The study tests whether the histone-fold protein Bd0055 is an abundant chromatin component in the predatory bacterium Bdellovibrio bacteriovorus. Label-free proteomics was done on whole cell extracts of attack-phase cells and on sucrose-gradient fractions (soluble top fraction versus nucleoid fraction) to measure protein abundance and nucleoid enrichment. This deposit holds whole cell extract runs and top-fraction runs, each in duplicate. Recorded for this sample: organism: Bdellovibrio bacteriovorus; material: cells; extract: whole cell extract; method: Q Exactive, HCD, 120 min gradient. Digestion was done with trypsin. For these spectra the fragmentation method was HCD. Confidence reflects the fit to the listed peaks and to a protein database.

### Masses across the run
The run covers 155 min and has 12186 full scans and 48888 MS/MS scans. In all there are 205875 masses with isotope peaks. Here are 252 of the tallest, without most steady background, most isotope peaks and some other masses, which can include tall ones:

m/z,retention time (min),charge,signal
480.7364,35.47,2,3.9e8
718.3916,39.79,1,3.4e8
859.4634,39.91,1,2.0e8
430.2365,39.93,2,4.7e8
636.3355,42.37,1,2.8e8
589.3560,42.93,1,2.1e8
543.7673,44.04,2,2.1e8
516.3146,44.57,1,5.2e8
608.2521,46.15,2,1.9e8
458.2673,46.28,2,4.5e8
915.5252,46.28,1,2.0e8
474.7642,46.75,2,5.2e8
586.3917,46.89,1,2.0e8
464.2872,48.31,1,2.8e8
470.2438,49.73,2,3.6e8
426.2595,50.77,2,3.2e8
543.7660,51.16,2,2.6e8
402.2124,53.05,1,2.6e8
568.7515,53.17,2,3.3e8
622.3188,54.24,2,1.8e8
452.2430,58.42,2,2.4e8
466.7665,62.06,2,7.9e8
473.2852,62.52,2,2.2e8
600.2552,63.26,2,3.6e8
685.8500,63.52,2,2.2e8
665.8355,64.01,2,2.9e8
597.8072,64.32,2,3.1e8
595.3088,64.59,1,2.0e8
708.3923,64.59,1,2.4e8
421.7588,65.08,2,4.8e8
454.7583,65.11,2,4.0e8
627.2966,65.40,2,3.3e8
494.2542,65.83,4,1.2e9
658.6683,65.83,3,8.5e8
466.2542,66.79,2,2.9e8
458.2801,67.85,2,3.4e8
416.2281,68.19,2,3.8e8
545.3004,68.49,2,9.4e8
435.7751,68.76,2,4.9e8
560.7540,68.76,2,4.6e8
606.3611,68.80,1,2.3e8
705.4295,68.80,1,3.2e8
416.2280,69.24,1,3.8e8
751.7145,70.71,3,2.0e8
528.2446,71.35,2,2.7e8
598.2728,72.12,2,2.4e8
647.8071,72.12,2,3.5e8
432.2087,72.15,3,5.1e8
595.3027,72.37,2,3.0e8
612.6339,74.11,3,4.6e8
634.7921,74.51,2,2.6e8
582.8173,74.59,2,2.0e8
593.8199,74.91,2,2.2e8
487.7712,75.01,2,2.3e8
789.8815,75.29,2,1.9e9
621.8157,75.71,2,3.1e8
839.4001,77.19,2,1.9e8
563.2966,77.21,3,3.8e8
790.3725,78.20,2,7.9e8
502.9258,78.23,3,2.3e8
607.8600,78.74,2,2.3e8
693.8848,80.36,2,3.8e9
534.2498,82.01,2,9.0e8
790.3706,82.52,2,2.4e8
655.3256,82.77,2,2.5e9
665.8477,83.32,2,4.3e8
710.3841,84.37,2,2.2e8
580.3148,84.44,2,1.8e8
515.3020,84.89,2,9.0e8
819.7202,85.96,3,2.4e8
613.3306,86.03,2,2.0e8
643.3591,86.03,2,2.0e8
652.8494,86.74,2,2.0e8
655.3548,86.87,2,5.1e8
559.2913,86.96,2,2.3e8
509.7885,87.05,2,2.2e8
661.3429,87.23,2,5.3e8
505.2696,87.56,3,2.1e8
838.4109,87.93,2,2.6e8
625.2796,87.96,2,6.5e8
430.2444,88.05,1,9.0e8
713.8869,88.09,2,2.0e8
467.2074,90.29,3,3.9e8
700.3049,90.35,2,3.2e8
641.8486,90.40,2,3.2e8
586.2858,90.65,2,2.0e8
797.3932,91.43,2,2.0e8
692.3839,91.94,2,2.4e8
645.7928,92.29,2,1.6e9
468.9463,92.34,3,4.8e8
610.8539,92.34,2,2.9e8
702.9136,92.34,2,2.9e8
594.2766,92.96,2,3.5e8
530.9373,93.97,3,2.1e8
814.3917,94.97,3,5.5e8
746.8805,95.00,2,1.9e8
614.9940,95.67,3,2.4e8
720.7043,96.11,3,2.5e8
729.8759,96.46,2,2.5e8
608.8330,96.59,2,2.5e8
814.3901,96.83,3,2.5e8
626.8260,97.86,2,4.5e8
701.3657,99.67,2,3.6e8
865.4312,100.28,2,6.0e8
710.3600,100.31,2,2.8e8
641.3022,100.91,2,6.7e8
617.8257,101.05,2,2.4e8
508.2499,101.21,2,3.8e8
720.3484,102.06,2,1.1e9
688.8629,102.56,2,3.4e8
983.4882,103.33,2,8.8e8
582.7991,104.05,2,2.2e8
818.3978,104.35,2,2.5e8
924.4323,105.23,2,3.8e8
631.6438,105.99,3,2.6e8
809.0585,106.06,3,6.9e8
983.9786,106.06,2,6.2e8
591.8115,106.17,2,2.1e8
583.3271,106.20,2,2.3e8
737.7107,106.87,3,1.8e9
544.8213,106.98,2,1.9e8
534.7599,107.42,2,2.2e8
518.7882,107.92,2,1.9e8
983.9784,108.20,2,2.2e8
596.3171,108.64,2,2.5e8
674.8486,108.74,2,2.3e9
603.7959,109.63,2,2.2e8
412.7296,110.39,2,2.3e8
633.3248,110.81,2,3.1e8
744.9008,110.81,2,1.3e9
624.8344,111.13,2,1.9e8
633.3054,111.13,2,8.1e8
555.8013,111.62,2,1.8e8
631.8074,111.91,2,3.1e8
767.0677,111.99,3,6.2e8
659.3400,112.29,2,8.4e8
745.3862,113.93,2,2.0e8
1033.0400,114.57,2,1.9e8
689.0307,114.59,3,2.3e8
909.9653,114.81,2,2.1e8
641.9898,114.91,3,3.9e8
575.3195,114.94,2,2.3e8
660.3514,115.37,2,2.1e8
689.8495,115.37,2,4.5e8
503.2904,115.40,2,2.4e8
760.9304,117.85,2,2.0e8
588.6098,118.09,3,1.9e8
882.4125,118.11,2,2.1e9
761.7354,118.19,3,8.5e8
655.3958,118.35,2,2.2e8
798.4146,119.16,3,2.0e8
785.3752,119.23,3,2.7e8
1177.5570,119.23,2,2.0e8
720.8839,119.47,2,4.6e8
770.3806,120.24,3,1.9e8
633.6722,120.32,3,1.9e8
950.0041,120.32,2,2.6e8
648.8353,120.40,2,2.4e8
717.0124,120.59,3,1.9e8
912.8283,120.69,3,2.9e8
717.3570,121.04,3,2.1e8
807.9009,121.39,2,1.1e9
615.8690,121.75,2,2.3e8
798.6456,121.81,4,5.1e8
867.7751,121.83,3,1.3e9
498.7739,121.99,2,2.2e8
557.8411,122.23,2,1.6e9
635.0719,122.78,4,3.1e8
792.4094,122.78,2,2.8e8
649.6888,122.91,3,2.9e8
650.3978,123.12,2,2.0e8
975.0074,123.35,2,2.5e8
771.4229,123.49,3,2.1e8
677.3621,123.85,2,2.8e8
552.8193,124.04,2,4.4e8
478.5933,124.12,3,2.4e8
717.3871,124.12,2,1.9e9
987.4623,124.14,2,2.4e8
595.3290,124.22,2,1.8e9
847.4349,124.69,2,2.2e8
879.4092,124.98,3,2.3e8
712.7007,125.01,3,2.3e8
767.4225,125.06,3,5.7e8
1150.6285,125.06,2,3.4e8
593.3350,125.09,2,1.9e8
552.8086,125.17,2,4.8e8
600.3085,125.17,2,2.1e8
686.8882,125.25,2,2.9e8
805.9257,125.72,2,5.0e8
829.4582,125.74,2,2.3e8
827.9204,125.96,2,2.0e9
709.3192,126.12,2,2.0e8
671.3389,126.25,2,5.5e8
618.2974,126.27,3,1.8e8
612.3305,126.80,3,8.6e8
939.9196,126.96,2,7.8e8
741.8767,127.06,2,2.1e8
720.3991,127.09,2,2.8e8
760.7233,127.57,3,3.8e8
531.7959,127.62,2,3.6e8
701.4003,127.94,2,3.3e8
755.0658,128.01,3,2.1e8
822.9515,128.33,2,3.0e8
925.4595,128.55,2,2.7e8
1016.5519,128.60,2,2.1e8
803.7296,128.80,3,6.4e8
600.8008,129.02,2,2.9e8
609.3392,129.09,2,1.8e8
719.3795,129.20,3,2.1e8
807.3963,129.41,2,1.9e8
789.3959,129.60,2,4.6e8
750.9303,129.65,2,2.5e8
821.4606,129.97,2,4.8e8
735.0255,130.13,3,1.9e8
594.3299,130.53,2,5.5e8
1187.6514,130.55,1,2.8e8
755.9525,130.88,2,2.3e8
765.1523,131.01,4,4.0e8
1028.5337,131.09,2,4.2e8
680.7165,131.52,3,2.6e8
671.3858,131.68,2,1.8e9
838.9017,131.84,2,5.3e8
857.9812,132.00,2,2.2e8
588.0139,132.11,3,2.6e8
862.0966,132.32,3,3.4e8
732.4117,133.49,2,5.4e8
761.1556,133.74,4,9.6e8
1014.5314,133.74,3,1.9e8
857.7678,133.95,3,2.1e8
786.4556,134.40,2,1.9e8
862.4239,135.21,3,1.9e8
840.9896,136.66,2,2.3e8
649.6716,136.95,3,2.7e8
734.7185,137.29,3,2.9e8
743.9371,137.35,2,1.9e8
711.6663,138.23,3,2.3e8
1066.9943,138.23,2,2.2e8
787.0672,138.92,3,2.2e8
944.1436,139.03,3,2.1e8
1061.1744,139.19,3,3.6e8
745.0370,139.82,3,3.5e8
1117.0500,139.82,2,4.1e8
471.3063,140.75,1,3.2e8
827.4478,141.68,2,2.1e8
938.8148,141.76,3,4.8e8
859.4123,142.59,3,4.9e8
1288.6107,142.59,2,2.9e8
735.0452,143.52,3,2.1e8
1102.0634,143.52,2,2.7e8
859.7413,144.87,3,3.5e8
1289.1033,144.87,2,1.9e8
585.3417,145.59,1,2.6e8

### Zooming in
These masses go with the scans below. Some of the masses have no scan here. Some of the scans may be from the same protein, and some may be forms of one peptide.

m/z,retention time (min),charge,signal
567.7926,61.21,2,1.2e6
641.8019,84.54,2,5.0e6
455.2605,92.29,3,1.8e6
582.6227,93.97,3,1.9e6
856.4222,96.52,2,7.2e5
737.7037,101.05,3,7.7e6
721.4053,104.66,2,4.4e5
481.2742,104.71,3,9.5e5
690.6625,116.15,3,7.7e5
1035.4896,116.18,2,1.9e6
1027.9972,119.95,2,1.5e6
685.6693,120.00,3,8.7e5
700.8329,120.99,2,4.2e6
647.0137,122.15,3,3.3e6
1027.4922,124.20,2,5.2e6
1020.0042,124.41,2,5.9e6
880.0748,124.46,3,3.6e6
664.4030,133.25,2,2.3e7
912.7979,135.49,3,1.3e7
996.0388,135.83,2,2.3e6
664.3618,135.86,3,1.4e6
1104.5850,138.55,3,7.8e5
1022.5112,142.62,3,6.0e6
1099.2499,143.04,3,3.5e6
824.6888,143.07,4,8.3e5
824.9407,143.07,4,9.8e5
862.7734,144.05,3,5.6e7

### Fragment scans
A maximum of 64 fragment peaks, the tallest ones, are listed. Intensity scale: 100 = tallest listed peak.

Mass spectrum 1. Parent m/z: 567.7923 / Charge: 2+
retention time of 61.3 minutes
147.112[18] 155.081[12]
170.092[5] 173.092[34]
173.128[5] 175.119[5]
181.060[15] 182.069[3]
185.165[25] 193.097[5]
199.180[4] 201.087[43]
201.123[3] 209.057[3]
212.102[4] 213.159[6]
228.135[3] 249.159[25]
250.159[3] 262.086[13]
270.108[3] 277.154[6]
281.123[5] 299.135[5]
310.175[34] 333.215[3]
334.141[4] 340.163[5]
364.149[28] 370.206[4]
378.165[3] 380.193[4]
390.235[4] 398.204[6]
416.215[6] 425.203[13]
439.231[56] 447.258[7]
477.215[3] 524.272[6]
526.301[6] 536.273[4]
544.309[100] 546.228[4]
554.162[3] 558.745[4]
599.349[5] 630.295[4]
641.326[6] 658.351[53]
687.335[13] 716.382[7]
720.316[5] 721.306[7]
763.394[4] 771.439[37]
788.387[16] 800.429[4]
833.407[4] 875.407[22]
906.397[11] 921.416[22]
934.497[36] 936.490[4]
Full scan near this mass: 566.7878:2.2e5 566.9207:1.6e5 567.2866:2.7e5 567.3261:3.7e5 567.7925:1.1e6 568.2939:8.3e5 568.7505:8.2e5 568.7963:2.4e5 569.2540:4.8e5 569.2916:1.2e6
Peak annotations: y1 147.112, y3 333.215, y4 390.235, y5 447.258, y6 544.309, y7 658.351, y8 771.439, y9 934.497, b2 201.087, b3 364.149, y6-18 526.301, y7-17 641.326, a2 173.092, int. PG 155.081, int. NP 212.102, int. LN 228.135, int. YL-28 249.159, int. YL 277.154, int. PGGS 299.135, int. PGGSV 398.204
Likeliest peptide: AEYLNPGGSVK
Probability: 99%
Probably co-isolated: NM[Oxidation]STYVDYK/2 at m/z 568.75, with b2 262.086, y2 310.175, y3 425.203, y4 524.272, y5 687.335, y6 788.387

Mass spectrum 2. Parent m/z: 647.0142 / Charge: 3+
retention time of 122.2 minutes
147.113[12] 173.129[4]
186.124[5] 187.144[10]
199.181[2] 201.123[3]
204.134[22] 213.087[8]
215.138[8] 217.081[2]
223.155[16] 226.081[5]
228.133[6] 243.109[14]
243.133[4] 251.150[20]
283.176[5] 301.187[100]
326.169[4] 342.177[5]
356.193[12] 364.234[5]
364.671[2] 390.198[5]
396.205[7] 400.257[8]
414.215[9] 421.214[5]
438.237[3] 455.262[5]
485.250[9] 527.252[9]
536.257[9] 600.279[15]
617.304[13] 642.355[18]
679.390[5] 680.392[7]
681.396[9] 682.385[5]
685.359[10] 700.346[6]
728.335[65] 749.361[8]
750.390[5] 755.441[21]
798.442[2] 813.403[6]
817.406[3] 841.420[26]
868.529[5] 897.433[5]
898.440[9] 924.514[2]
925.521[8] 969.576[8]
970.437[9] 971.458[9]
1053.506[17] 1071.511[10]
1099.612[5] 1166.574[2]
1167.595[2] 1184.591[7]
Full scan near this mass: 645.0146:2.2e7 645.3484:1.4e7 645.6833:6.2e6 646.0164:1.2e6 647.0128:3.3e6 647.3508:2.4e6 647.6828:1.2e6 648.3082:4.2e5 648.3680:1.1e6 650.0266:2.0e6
Peak annotations: y1 147.113, y2 204.134, y3 301.187, y4 400.257, y6 642.355, y7 755.441, y8 868.529, y9 969.576, b2 251.150, b3 414.215, b4 485.250, b4^2+ 243.133, b5 600.279, b6 728.335, b6^2+ 364.671, b7 841.420, b7^2+ 421.214, b9 1071.511, b9^2+ 536.257, b10 1184.591, y2-18 186.124, y3-18 283.176, b3-18 396.205, b9-18 1053.506, b9-18^2+ 527.252, b10-18 1166.574, a2 223.155, a6 700.346, int. TL-28 187.144, int. TL 215.138, int. LN 228.133, int. NQ 243.109, int. NQV 342.177, int. LNQ 356.193, int. LNQV 455.262
Likeliest peptide: HIYADQIETLLNQVPGK
Probability: 99%

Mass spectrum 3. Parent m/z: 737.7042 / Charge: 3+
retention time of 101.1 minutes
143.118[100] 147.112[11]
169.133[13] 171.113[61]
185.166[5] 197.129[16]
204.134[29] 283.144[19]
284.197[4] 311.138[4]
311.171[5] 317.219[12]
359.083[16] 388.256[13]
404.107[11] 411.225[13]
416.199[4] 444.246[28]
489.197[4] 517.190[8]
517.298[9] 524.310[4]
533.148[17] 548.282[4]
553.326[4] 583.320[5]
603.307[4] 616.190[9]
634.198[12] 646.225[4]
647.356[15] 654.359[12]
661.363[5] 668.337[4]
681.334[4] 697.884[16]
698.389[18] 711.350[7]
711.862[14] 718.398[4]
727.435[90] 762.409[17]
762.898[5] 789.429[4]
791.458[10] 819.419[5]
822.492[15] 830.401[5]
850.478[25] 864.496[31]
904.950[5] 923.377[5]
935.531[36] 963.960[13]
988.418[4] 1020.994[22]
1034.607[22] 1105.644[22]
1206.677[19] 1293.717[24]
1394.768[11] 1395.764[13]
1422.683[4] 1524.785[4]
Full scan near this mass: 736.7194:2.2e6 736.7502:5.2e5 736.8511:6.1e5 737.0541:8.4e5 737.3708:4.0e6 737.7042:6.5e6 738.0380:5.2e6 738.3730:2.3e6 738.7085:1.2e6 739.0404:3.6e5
Peak annotations: y7 923.377, b5 583.320, b6 654.359, b8 850.478, y8-64 988.418
Likeliest peptide: RISPEAPVPVLEVEEEDM[Oxidation]R
Probability: 60%

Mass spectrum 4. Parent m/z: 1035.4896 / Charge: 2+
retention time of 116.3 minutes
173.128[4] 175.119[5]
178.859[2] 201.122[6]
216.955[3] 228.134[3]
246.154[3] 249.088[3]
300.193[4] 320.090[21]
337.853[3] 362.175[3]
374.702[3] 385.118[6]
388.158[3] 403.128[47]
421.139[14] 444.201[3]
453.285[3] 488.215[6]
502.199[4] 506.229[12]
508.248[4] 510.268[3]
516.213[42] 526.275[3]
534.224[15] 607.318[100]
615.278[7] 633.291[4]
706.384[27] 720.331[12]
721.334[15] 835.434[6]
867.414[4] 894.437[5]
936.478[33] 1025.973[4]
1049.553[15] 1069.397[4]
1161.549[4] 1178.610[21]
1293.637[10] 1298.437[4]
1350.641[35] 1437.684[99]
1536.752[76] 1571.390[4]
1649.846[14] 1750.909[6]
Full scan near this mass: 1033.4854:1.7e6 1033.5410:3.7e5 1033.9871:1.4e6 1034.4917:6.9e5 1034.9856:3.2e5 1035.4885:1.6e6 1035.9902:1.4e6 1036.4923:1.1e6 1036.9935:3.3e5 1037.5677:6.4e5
Peak annotations: y1 175.119, y2 246.154, y4 510.268, y5 607.318, y6 706.384, y7 835.434, y8 936.478, y9 1049.553, y10 1178.610, y11 1293.637, y12 1350.641, y13 1437.684, y14 1536.752, y15 1649.846, y16 1750.909, b3 320.090, b4 421.139, b5 534.224, b6 633.291, b7 720.331, b4-18 403.128, b5-18 516.213, b6-18 615.278, a5 506.229, int. M[Oxidation]T 249.088, int. IVS 300.193, int. M[Oxidation]TI 362.175
Likeliest peptide: DGM[Oxidation]TIVSGDEITEVPTYAR
Probability: 99%

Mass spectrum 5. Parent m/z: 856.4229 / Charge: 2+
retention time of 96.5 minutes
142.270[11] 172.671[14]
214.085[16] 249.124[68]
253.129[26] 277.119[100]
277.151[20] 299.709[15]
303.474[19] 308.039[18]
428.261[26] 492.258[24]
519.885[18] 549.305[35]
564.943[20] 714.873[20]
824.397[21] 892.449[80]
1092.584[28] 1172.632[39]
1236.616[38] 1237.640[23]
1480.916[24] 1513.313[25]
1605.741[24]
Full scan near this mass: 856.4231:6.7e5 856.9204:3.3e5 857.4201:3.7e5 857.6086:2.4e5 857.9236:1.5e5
Peak annotations: y4 492.258, y8 892.449, y10 1092.584, y12 1236.616, b2 277.119, y4-64 428.261, a2 249.124
Likeliest peptide: FEAQGSSITEGIGIM[Oxidation]R
Probability: 90%

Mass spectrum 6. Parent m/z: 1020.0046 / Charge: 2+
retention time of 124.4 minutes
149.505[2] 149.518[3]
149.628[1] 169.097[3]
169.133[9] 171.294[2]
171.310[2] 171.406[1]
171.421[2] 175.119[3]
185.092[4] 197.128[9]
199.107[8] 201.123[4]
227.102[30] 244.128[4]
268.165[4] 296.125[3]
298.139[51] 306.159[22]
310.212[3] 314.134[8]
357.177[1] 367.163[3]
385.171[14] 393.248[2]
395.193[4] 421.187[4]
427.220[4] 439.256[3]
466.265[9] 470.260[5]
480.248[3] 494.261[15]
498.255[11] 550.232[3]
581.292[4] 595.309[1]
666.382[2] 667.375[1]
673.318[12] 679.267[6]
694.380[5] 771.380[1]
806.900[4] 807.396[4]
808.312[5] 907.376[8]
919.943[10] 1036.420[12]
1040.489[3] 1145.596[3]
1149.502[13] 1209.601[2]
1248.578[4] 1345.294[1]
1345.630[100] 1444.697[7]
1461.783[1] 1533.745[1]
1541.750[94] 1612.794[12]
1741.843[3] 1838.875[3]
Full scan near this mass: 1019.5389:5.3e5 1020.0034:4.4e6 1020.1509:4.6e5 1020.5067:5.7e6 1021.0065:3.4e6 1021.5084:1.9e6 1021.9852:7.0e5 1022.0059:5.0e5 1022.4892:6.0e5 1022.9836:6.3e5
Peak annotations: y1 175.119, y2 306.159, y3 421.187, y4 550.232, y5 679.267, y6 808.312, y7 907.376, y8 1036.420, y9 1149.502, y10 1248.578, y11 1345.630, y11^2+ 673.318, y12 1444.697, y13 1541.750, y13^2+ 771.380, y14 1612.794, y14^2+ 806.900, y15 1741.843, y16 1838.875, y16^2+ 919.943, b2 201.123, b4 427.220, b5 498.255, b6 595.309, b7 694.380, b5-18 480.248, a5 470.260, a7 666.382, int. AP 169.097, int. PV-28 169.133, int. SP 185.092, int. PV 197.128, int. PE-28 199.107, int. PE 227.102, int. APV 268.165, int. SPE-18 296.125, int. PEA 298.139, int. PVL 310.212, int. SPE 314.134, int. SPEA 385.171, int. PVPV 393.248, int. PEAP 395.193, int. PVLE 439.256, int. PEAPV 494.261, y14^2+ M+1 807.396
Likeliest peptide: ISPEAPVPVLEVEEEDMR
Probability: 99%

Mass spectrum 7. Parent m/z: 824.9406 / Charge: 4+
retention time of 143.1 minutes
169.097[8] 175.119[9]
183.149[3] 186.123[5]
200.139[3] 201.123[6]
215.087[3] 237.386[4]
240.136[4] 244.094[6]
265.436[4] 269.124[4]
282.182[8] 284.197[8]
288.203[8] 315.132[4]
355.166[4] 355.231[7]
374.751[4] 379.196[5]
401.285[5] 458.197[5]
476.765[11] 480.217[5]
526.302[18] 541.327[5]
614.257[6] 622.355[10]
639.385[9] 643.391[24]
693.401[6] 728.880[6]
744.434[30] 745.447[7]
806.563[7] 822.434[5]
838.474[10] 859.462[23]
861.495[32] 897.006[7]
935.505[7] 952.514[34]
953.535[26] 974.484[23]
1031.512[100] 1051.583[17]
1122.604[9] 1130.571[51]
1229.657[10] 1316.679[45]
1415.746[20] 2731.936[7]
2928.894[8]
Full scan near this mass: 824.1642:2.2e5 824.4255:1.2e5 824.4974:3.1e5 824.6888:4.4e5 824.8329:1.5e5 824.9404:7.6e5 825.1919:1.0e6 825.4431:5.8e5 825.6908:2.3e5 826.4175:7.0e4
Peak annotations: y1 175.119, y2 288.203, y3 401.285, y6 643.391, y7 744.434, y8 859.462, y9 974.484, y10 1031.512, y11 1130.571, y12 1229.657, y13 1316.679, y14 1415.746, b3 284.197, b4 355.231, b7 639.385, b9 838.474, b10 952.514, b11 1051.583, b7-17 622.355, b8-17 693.401, b10-17 935.505, int. SL 201.123, int. GGE 244.094, int. GGEA 315.132
Likeliest peptide: LGLAANVAQNVASLGGEAMLVSVVGDDTGANLLR at M+1
Probability: 99%

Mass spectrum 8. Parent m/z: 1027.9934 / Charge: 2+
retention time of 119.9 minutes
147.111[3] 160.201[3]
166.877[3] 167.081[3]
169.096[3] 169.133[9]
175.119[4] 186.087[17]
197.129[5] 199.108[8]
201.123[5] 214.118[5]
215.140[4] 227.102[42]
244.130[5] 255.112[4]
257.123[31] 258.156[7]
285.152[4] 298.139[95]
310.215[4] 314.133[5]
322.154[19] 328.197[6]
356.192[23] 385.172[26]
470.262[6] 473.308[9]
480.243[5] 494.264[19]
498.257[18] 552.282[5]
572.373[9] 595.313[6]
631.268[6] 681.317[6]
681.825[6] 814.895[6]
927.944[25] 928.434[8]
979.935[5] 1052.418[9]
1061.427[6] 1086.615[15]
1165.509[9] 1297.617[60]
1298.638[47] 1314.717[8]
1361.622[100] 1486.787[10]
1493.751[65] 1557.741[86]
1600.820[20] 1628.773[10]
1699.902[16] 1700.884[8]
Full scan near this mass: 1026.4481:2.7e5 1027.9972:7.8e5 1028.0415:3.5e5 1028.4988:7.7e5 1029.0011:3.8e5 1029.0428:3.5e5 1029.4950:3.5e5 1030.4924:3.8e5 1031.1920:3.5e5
Relative to scan 6, this peptide measures about 15.98 Da heavier. Shared peaks include scan 6's b2, b5, b6 and y1. Moved by the same mass, divided by the ion's charge: scan 6's y8 to 1052.418, y11 to 1361.622, y11^2+ to 681.317, y13 to 1557.741, y14 to 1628.773.
Peak annotations: y1 175.119, y2 322.154, y8 1052.418, y9 1165.509, y11 1361.622, y11^2+ 681.317, y13 1557.741, y14 1628.773, y14^2+ 814.895, y16^2+ 927.944, b2 201.123, b5 498.257, b6 595.313, y2-64 258.156, y5-64 631.268, y11-64 1297.617, y13-64 1493.751, b5-18 480.243, b15-18 1600.820, a5 470.262, int. PEA 298.139, int. SPE 314.133, int. SPEA 385.172, y11^2+ M+1 681.825
Likeliest peptide: ISPEAPVPVLEVEEEDM[Oxidation]R
Probability: 90%

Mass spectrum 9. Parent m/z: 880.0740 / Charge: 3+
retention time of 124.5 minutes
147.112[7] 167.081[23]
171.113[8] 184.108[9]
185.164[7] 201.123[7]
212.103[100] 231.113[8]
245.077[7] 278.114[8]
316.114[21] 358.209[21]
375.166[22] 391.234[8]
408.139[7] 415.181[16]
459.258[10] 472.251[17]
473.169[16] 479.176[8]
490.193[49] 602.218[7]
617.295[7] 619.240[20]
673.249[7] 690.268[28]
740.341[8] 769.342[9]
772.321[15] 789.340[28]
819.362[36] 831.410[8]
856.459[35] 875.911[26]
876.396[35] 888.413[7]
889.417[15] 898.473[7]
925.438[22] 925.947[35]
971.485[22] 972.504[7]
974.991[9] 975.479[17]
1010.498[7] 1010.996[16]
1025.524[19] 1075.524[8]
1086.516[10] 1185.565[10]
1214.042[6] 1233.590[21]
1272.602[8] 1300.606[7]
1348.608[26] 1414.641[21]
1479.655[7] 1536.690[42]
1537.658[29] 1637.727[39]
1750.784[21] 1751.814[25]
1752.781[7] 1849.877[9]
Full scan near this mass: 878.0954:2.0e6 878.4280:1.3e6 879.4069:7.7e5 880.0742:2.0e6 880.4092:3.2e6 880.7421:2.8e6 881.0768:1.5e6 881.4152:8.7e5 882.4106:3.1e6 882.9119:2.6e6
Peak annotations: y1 147.112, y3 358.209, y4 472.251, y7 856.459, y8 971.485, y9 1086.516, y10 1233.590, y10^2+ 617.295, y11 1348.608, y12 1479.655, y12^2+ 740.341, y13 1536.690, y14 1637.727, y14^2+ 819.362, y15 1750.784, y15^2+ 875.911, y16 1849.877, y16^2+ 925.438, y17^2+ 974.991, y18^2+ 1010.498, y21^2+ 1214.042, b2 212.103, b3 375.166, b4 490.193, b5 619.240, b6 690.268, b7 789.340, b8 888.413, b4-17 473.169, b5-17 602.218, b6-17 673.249, b7-17 772.321, b12-18 1272.602, a2 184.108, int. AV 171.113, int. DE 245.077, int. NY 278.114, int. DEA 316.114, int. YDE 408.139, int. DEAV 415.181, int. YDEA 479.176, y16^2+ M+1 925.947, y18^2+ M+1 1010.996
Likeliest peptide: PNYDEAVVLTGMDFDDLRDNPNK
Probability: 99%

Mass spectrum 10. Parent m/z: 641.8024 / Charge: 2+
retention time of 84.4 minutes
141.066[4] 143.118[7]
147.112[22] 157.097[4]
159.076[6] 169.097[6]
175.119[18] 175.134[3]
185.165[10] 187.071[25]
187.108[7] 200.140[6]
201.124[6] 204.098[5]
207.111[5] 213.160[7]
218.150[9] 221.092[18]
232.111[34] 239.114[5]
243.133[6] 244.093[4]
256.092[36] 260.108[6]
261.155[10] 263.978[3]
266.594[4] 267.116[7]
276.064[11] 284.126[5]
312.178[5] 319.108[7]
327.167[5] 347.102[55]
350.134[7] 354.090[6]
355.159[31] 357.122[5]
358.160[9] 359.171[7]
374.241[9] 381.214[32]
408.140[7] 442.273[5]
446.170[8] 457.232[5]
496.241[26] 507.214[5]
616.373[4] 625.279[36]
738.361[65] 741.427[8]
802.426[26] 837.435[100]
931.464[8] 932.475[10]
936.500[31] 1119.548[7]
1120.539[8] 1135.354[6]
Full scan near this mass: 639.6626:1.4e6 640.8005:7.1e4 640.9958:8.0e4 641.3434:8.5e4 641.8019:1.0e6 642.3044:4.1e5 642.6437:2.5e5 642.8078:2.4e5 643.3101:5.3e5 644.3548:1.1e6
Peak annotations: y1 147.112, y2 218.150, y3 381.214, y4 496.241, y5 625.279, y6 738.361, y7 837.435, y8 936.500, b2 187.071, b3 347.102, b4 446.170, y2-18 200.140, y2-17 201.124, a2 159.076, a3 319.108, int. VI-28 185.165, int. VI 213.160, int. C[Carbamidomethyl]V-28 232.111, int. IE 243.133, int. C[Carbamidomethyl]V 260.108, int. DC[Carbamidomethyl] 276.064, int. DYA 350.134, int. IED 358.160, int. EDY 408.140, int. VIED 457.232
Likeliest peptide: ADC[Carbamidomethyl]VVIEDYAK
Probability: 99%

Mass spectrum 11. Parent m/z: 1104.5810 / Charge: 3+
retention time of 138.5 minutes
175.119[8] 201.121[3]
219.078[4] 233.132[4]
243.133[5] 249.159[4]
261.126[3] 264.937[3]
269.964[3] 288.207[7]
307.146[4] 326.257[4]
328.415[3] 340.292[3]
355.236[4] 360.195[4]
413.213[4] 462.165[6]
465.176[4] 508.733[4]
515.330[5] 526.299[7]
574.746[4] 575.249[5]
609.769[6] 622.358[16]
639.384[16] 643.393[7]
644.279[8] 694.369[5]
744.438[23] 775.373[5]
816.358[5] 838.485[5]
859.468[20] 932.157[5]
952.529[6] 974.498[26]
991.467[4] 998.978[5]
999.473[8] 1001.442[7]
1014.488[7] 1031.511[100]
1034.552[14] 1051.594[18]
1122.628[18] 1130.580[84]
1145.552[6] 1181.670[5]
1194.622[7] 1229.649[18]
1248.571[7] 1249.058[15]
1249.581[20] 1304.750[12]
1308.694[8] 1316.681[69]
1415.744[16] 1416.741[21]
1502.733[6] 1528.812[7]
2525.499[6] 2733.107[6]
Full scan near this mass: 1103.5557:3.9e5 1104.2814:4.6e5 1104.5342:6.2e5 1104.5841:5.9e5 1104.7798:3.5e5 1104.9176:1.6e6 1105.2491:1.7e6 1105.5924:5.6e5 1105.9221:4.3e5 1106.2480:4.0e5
Peak annotations: y1 175.119, y2 288.207, y4 515.330, y6 643.393, y7 744.438, y8 859.468, y9 974.498, y10 1031.511, y11 1130.580, y12 1229.649, y13 1316.681, y14 1415.744, y15 1528.812, b4 355.236, b7 639.384, b9 838.485, b10 952.529, b11 1051.594, b12 1122.628, y10-17 1014.488, b7-17 622.358, b11-17 1034.552, b14-18 1304.750, int. AM[Oxidation] 219.078, int. M[Oxidation]L-28 233.132, int. M[Oxidation]L 261.126, int. M[Oxidation]LV 360.195, int. NVAQ 413.213, y14 M+1 1416.741
Likeliest peptide: LGLAANVAQNVASLGGEAM[Oxidation]LVSVVGDDTGANLLR
Probability: 99%

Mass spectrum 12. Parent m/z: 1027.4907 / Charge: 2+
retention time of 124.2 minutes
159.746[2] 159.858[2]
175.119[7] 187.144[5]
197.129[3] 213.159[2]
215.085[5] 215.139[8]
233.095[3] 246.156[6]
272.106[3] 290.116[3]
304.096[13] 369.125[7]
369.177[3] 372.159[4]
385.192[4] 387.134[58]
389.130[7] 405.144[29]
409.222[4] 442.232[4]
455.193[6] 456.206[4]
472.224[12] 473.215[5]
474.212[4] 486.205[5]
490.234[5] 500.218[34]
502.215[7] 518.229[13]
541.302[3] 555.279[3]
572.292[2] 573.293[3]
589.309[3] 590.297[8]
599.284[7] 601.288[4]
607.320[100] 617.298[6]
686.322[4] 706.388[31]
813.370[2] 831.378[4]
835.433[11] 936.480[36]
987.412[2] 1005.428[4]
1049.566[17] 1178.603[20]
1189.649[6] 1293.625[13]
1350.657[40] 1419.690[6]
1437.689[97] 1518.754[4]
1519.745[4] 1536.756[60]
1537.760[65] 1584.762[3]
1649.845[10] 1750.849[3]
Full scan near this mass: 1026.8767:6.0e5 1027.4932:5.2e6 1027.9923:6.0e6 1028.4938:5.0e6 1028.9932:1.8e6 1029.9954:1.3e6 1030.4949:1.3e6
Against scan 4, this peptide measures about 16.00 Da lighter. Recurring here: scan 4's y8, y9, y10, y11, y12, y13, y14 and y15. Moved by the same mass: scan 4's b3 to 304.096, b4 to 405.144, b5 to 518.229, b6 to 617.298.
Peak annotations: y1 175.119, y2 246.156, y3 409.222, y5 607.320, y6 706.388, y7 835.433, y8 936.480, y9 1049.566, y10 1178.603, y11 1293.625, y12 1350.657, y13 1437.689, y14 1536.756, y15 1649.845, b3 304.096, b4 405.144, b5 518.229, b6 617.298, b10 1005.428, y5-18 589.309, y5-17 590.297, y13-18 1419.690, y14-18 1518.754, b4-18 387.134, b5-18 500.218, b6-18 599.284, b7-18 686.322, b10-18 987.412, a5 490.234, int. TI-28 187.144, int. VP 197.129, int. IV 213.159, int. MT-18 215.085, int. TI 215.139, int. MT 233.095, int. GMT-18 272.106, int. GMT 290.116, int. SGDE 389.130, y14-18 M+1 1519.745, y14 M+1 1537.760
Likeliest peptide: DGMTIVSGDEITEVPTYAR
Probability: 99%

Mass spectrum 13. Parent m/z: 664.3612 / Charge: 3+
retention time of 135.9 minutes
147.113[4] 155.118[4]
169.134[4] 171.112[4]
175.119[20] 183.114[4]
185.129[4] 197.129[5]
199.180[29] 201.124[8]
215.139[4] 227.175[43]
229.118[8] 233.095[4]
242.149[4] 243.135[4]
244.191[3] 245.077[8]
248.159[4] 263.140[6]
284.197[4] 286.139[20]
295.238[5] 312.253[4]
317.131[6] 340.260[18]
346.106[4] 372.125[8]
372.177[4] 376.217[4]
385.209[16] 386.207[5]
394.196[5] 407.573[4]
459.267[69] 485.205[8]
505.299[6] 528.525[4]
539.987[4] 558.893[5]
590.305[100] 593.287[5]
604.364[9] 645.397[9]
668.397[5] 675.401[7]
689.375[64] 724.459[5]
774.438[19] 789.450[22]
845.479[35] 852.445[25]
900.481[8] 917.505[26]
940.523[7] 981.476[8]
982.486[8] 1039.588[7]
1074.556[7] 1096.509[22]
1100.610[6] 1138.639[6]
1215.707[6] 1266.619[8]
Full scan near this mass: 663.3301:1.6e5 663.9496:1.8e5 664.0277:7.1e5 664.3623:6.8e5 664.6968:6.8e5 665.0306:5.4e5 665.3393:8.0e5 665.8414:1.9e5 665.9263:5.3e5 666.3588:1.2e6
Peak annotations: y1 175.119, y4 459.267, y5 590.305, y6 689.375, y7 852.445, y8 981.476, y9 1096.509, y11 1266.619, b2 227.175, b3 340.260, b7 724.459, b11 1138.639, a2 199.180, int. IG 171.112, int. LD-28 201.124, int. LD 229.118, int. DE 245.077, int. YV 263.140, int. IIG 284.197, int. IGD 286.139, int. IGDV 385.209, y8 M+1 982.486
Likeliest peptide: ILIIGDVGLDEYVMGQVR at M+1
Probability: 99%

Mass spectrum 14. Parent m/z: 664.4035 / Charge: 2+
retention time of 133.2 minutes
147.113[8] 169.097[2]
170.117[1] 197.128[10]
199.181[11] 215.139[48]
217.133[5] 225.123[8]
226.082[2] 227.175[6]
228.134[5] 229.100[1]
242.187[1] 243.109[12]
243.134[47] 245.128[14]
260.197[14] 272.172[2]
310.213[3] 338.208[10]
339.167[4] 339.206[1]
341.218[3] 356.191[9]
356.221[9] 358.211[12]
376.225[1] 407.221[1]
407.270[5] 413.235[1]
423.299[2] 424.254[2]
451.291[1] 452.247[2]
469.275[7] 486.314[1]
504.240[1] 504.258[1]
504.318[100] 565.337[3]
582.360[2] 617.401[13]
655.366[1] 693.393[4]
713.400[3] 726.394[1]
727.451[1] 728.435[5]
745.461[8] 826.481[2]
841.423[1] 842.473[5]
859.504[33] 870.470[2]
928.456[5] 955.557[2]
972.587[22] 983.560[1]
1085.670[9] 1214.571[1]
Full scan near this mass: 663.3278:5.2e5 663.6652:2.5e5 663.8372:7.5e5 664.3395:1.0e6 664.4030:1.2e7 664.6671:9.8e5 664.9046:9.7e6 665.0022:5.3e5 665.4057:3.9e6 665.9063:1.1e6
Peak annotations: y1 147.113, y2 260.197, y3 407.270, y4 504.318, y5 617.401, y6 745.461, y7 859.504, y8 972.587, y9 1085.670, b2 243.134, b3 356.221, y2-18 242.187, y6-17 728.435, y7-17 842.473, y8-17 955.557, b2-18 225.123, b3-18 338.208, b4-18 451.291, b5-18 565.337, b6-18 693.393, a2 215.139, int. LL-28 199.181, int. PF-28 217.133, int. LL 227.175, int. LN 228.134, int. NQ 243.109, int. PF 245.128, int. LLN 341.218, int. LNQ 356.191, int. IPF 358.211, int. LLNQ 469.275
Likeliest peptide: ELLLNQIPFLK
Probability: 99%

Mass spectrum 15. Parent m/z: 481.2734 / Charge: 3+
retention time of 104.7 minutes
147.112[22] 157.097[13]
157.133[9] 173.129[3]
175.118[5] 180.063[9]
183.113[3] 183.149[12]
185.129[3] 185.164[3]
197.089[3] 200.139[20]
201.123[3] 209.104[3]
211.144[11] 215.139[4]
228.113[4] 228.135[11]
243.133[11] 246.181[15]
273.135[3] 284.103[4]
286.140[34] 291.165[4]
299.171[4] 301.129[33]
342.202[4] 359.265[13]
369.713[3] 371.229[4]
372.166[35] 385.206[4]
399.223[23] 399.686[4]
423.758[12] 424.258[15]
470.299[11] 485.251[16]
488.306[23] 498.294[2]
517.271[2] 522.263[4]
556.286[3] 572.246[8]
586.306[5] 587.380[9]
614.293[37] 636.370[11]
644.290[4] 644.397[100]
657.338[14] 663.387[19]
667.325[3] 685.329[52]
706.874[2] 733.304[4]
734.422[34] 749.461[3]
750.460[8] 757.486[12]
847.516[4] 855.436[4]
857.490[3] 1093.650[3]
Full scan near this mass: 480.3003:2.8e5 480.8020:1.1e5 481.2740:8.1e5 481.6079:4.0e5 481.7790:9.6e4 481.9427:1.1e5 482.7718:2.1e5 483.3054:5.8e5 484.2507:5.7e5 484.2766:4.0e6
Peak annotations: y1 147.112, y2 246.181, y3 359.265, y4 488.306, y5 587.380, y6 644.397, y7 757.486, b2 301.129, b3 372.166, b4 485.251, b5 614.293, b6 685.329, b8 855.436, y4-18 470.299, b6-18 667.325, a2 273.135, a6 657.338, int. GV 157.097, int. AL-28 157.133, int. AL 185.129, int. HA 209.104, int. LE-28 215.139, int. LE 243.133, int. GVE 286.140, int. VEL 342.202, int. ALEA 385.206, int. LGVE 399.223
Likeliest peptide: YHALEALGVELVK
Probability: 99%

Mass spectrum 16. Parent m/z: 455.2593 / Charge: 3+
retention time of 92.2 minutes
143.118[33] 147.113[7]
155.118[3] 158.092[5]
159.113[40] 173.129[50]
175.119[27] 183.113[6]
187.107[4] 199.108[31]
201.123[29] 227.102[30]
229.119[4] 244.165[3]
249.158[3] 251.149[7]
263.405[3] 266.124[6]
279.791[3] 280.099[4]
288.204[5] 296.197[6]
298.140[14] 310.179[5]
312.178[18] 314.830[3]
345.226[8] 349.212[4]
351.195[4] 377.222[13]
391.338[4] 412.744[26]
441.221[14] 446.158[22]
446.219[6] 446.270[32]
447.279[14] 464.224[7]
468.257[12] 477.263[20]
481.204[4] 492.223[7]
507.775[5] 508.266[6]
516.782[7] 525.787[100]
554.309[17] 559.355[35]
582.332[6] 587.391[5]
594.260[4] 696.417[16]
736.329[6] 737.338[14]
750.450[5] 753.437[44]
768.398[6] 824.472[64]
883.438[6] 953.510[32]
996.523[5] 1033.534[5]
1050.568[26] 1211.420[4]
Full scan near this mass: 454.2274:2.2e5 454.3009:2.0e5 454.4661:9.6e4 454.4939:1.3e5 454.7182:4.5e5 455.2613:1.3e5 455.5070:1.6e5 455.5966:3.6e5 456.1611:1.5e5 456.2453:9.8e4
Peak annotations: y1 175.119, y2 288.204, y3 345.226, y4 446.270, y5 559.355, y6 696.417, y7 753.437, y7^2+ 377.222, y8 824.472, y8^2+ 412.744, y9 953.510, y9^2+ 477.263, y10 1050.568, y10^2+ 525.787, y11^2+ 582.332, b2 201.123, y1-17 158.092, y9-18^2+ 468.257, y10-17 1033.534, y10-18^2+ 516.782, b2-18 183.113, b3-18 296.197, a2 173.129, int. PE-28 199.108, int. PE 227.102, int. HL 251.149, int. AGH 266.124, int. PEA 298.140, int. PEAGH 492.223
Likeliest peptide: LSLPEAGHLTGLR
Probability: 99%

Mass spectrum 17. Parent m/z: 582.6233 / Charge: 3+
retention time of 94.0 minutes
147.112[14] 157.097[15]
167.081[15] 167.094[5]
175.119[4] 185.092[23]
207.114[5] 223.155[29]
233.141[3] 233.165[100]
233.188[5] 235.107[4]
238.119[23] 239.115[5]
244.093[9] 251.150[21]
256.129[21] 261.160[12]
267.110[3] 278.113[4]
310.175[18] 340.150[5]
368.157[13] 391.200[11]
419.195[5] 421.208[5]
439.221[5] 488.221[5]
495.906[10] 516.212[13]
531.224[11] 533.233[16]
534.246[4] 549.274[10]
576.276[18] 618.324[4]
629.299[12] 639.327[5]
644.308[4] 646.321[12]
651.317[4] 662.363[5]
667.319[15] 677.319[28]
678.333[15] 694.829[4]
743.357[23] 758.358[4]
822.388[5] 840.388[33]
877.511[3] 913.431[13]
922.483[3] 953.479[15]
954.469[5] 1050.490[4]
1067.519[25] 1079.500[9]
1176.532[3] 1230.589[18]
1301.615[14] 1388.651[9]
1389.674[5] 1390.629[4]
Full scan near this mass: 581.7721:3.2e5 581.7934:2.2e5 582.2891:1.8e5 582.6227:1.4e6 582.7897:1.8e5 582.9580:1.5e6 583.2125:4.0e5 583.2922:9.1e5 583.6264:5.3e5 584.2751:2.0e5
Peak annotations: y1 147.112, y2 310.175, y3 439.221, y4 576.276, y5 677.319, y6 840.388, y7 953.479, y8 1067.519, y9 1230.589, y10 1301.615, y10^2+ 651.317, y11 1388.651, y11^2+ 694.829, y12^2+ 743.357, y12^3+ 495.906, b2 261.160, y3-18 421.208, y6-18 822.388, y8-17 1050.490, a2 233.165, int. PS-28 157.097, int. PS-18 167.081, int. PS 185.092, int. AY-28 207.114, int. AY 235.107, int. PSA-18 238.119, int. TH 239.115, int. PSA 256.129, int. HE 267.110, int. YN 278.113, int. THE 368.157, int. YNL 391.200, int. PSAY 419.195, int. YTHE 531.224, int. PSAYN 533.233, int. PSAYNL 646.321
Likeliest peptide: FIPSAYNLYTHEYK
Probability: 99%

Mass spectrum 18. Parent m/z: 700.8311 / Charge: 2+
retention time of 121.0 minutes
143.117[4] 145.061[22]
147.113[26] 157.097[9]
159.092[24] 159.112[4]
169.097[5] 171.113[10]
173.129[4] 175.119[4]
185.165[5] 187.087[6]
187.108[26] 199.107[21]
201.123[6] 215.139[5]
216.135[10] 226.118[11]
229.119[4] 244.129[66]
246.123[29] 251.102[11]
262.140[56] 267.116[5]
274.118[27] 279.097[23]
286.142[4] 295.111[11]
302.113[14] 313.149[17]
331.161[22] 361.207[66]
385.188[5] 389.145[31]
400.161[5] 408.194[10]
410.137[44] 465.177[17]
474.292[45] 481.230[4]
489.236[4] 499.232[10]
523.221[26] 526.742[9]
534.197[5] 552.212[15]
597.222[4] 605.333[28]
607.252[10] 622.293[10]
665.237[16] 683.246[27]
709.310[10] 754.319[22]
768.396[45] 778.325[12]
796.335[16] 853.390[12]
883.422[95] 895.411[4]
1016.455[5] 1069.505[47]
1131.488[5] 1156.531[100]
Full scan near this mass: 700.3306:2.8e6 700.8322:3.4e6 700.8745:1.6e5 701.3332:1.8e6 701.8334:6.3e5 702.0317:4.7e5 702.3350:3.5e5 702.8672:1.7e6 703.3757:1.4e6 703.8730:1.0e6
Peak annotations: y1 147.113, y2 262.140, y3 361.207, y4 474.292, y5 605.333, y6 768.396, y7 883.422, y8 1069.505, y9 1156.531, b2 145.061, b3 244.129, b4 331.161, y8-17^2+ 526.742, b3-18 226.118, b4-18 313.149, b5-18 499.232, a3 216.135, int. GV 157.097, int. VS-28 159.112, int. VS-18 169.097, int. VS 187.108, int. SW-28 246.123, int. DY-28 251.102, int. YM-28 267.116, int. SW 274.118, int. DY 279.097, int. YM 295.111, int. WD 302.113, int. SWD 389.145, int. YMI 408.194, int. DYM 410.137, int. WDY 465.177, int. DYMI 523.221, int. SWDY 552.212, imm. W 159.092
Likeliest peptide: SGVSWDYMIVDK at M+1
Probability: 99%

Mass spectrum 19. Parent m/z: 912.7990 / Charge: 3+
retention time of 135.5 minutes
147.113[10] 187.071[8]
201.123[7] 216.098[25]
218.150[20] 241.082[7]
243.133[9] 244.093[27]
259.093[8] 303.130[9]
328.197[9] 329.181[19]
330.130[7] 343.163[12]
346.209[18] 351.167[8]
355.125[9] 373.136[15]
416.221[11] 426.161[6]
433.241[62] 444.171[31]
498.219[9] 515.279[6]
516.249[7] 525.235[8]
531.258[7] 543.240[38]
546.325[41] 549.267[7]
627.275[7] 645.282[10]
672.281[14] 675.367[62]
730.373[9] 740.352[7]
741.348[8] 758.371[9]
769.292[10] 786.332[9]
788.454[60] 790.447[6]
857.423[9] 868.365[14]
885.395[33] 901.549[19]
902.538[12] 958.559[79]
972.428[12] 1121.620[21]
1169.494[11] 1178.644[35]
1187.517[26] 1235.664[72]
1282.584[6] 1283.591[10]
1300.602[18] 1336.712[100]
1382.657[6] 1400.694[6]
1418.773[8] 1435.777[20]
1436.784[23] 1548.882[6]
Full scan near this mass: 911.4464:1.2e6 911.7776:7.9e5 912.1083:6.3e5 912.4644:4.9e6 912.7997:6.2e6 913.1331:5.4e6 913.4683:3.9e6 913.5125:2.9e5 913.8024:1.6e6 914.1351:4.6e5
Peak annotations: -
Likeliest peptide: unassigned

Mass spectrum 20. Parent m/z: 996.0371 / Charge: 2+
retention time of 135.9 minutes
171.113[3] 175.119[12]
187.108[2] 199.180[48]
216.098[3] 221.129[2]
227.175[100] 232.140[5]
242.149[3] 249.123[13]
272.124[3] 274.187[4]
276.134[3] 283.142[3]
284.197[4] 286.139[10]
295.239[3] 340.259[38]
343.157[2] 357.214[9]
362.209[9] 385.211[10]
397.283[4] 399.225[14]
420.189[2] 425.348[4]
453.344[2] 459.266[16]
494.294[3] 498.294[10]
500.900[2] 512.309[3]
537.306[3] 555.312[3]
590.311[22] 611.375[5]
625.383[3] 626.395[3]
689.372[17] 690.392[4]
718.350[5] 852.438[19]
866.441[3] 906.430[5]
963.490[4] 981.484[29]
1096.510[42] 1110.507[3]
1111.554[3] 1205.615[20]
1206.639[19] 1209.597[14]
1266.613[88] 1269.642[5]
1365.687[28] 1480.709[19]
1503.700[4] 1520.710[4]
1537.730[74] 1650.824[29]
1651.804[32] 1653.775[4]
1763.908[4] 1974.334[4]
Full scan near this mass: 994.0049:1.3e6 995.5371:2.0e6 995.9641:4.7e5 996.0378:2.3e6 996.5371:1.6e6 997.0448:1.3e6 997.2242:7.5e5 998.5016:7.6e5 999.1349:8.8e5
Peak annotations: y1 175.119, y2 274.187, y4 459.266, y5 590.311, y6 689.372, y7 852.438, y8 981.484, y9 1096.510, y10 1209.597, y11 1266.613, y12 1365.687, y13 1480.709, y14 1537.730, y15 1650.824, y16 1763.908, b2 227.175, b3 340.259, b4 453.344, y14-17 1520.710, a2 199.180, a4 425.348, int. IG 171.113, int. GDV 272.124, int. IIG 284.197, int. IGD 286.139, int. IGDV 385.211, int. LIIG 397.283, int. IIGD 399.225
Likeliest peptide: ILIIGDVGLDEYVMGQVR at M+1
Probability: 99%

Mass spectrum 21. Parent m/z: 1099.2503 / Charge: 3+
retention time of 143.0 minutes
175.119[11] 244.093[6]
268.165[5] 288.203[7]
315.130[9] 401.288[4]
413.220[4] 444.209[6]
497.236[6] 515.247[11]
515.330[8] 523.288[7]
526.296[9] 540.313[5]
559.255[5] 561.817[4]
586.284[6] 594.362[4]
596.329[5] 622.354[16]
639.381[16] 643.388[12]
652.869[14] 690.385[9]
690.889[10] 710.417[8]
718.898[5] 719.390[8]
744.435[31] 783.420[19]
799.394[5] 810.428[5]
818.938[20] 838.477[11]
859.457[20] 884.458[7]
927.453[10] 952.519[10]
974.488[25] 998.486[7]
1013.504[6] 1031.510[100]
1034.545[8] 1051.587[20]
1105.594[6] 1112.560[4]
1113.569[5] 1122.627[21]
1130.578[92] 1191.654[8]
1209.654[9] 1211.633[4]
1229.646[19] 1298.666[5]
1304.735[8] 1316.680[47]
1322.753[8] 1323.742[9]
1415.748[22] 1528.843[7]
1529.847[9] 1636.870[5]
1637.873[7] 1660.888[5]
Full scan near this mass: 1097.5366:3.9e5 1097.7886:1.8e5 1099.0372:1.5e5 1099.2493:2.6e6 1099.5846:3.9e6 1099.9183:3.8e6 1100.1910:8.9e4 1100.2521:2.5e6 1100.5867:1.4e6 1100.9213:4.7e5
Relative to scan 11, the neutral mass is about 15.99 Da lighter. Recurring here: that scan's y8, y9, y10, y11, y12, y13, y14 and y15.
Peak annotations: y1 175.119, y2 288.203, y3 401.288, y4 515.330, y6 643.388, y7 744.435, y8 859.457, y9 974.488, y10 1031.510, y11 1130.578, y12 1229.646, y13 1316.680, y14 1415.748, y15 1528.843, b6 540.313, b7 639.381, b8 710.417, b9 838.477, b10 952.519, b11 1051.587, b12 1122.627, b13 1209.654, b14 1322.753, b18 1636.870, y10-18 1013.504, y11-18 1112.560, y12-18 1211.633, y13-18 1298.666, b6-17 523.288, b7-17 622.354, b12-17 1105.594, b13-18 1191.654, b14-18 1304.735, int. GGE 244.093, int. GGEA 315.130, y11-18 M+1 1113.569, y15 M+1 1529.847, b18 M+1 1637.873
Likeliest peptide: LGLAANVAQNVASLGGEAMLVSVVGDDTGANLLR
Probability: 99%

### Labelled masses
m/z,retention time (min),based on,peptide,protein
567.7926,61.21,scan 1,AEYLNPGGSVK,cysM
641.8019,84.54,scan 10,ADC[Carbamidomethyl]VVIEDYAK,rfaE
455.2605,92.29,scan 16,LSLPEAGHLTGLR,Alpha/beta hydrolase (Q6MQR7)
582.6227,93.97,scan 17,FIPSAYNLYTHEYK,Alpha/beta hydrolase (Q6MQR7)
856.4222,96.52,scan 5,FEAQGSSITEGIGIM[Oxidation]R,cysM
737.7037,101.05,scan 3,RISPEAPVPVLEVEEEDM[Oxidation]R (uncertain),"rfaE, if the peptide is right"
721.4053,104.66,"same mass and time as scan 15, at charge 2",YHALEALGVELVK,cysM
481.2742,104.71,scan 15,YHALEALGVELVK,cysM
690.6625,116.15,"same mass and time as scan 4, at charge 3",DGM[Oxidation]TIVSGDEITEVPTYAR,rfaE
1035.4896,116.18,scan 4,DGM[Oxidation]TIVSGDEITEVPTYAR,rfaE
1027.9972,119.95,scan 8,ISPEAPVPVLEVEEEDM[Oxidation]R,rfaE
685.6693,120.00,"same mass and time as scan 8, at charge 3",ISPEAPVPVLEVEEEDM[Oxidation]R,rfaE
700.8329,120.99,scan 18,SGVSWDYMIVDK at M+1,rfaE
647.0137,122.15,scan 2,HIYADQIETLLNQVPGK,Alpha/beta hydrolase (Q6MQR7)
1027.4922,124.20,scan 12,DGMTIVSGDEITEVPTYAR,rfaE
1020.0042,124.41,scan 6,ISPEAPVPVLEVEEEDMR,rfaE
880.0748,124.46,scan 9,PNYDEAVVLTGMDFDDLRDNPNK,rfaE
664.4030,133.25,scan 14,ELLLNQIPFLK,rfaE
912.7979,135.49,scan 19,no label,-
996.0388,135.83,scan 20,ILIIGDVGLDEYVMGQVR at M+1,rfaE
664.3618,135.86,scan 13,ILIIGDVGLDEYVMGQVR at M+1,rfaE
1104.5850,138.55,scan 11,LGLAANVAQNVASLGGEAM[Oxidation]LVSVVGDDTGANLLR,rfaE
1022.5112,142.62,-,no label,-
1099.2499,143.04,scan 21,LGLAANVAQNVASLGGEAMLVSVVGDDTGANLLR,rfaE
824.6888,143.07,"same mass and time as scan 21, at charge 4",LGLAANVAQNVASLGGEAMLVSVVGDDTGANLLR,rfaE
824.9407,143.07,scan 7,LGLAANVAQNVASLGGEAMLVSVVGDDTGANLLR at M+1,rfaE
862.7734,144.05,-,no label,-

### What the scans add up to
- Scans 1, 5 and 15: 3 peptides of CysM protein (cysM, Q6MM94). These scans cover residues 33-43, 102-114 and 219-234 of its 329 residues.
- Scans 2, 16 and 17: 3 peptides of Alpha/beta hydrolase (Bd0393, Q6MQR7). These scans cover residues 82-98, 136-149 and 219-231 of its 253 residues.
- Scans 4, 6, 7, 8, 9, 10, 11, 12, 13, 14, 18, 20 and 21: 8 peptides of ADP-heptose synthase (rfaE, Q6MPW9). These scans cover residues 15-25, 29-46, 48-99, 105-116, 163-173, 216-238 and 262-280 of its 342 residues. Scan 3 may belong here too.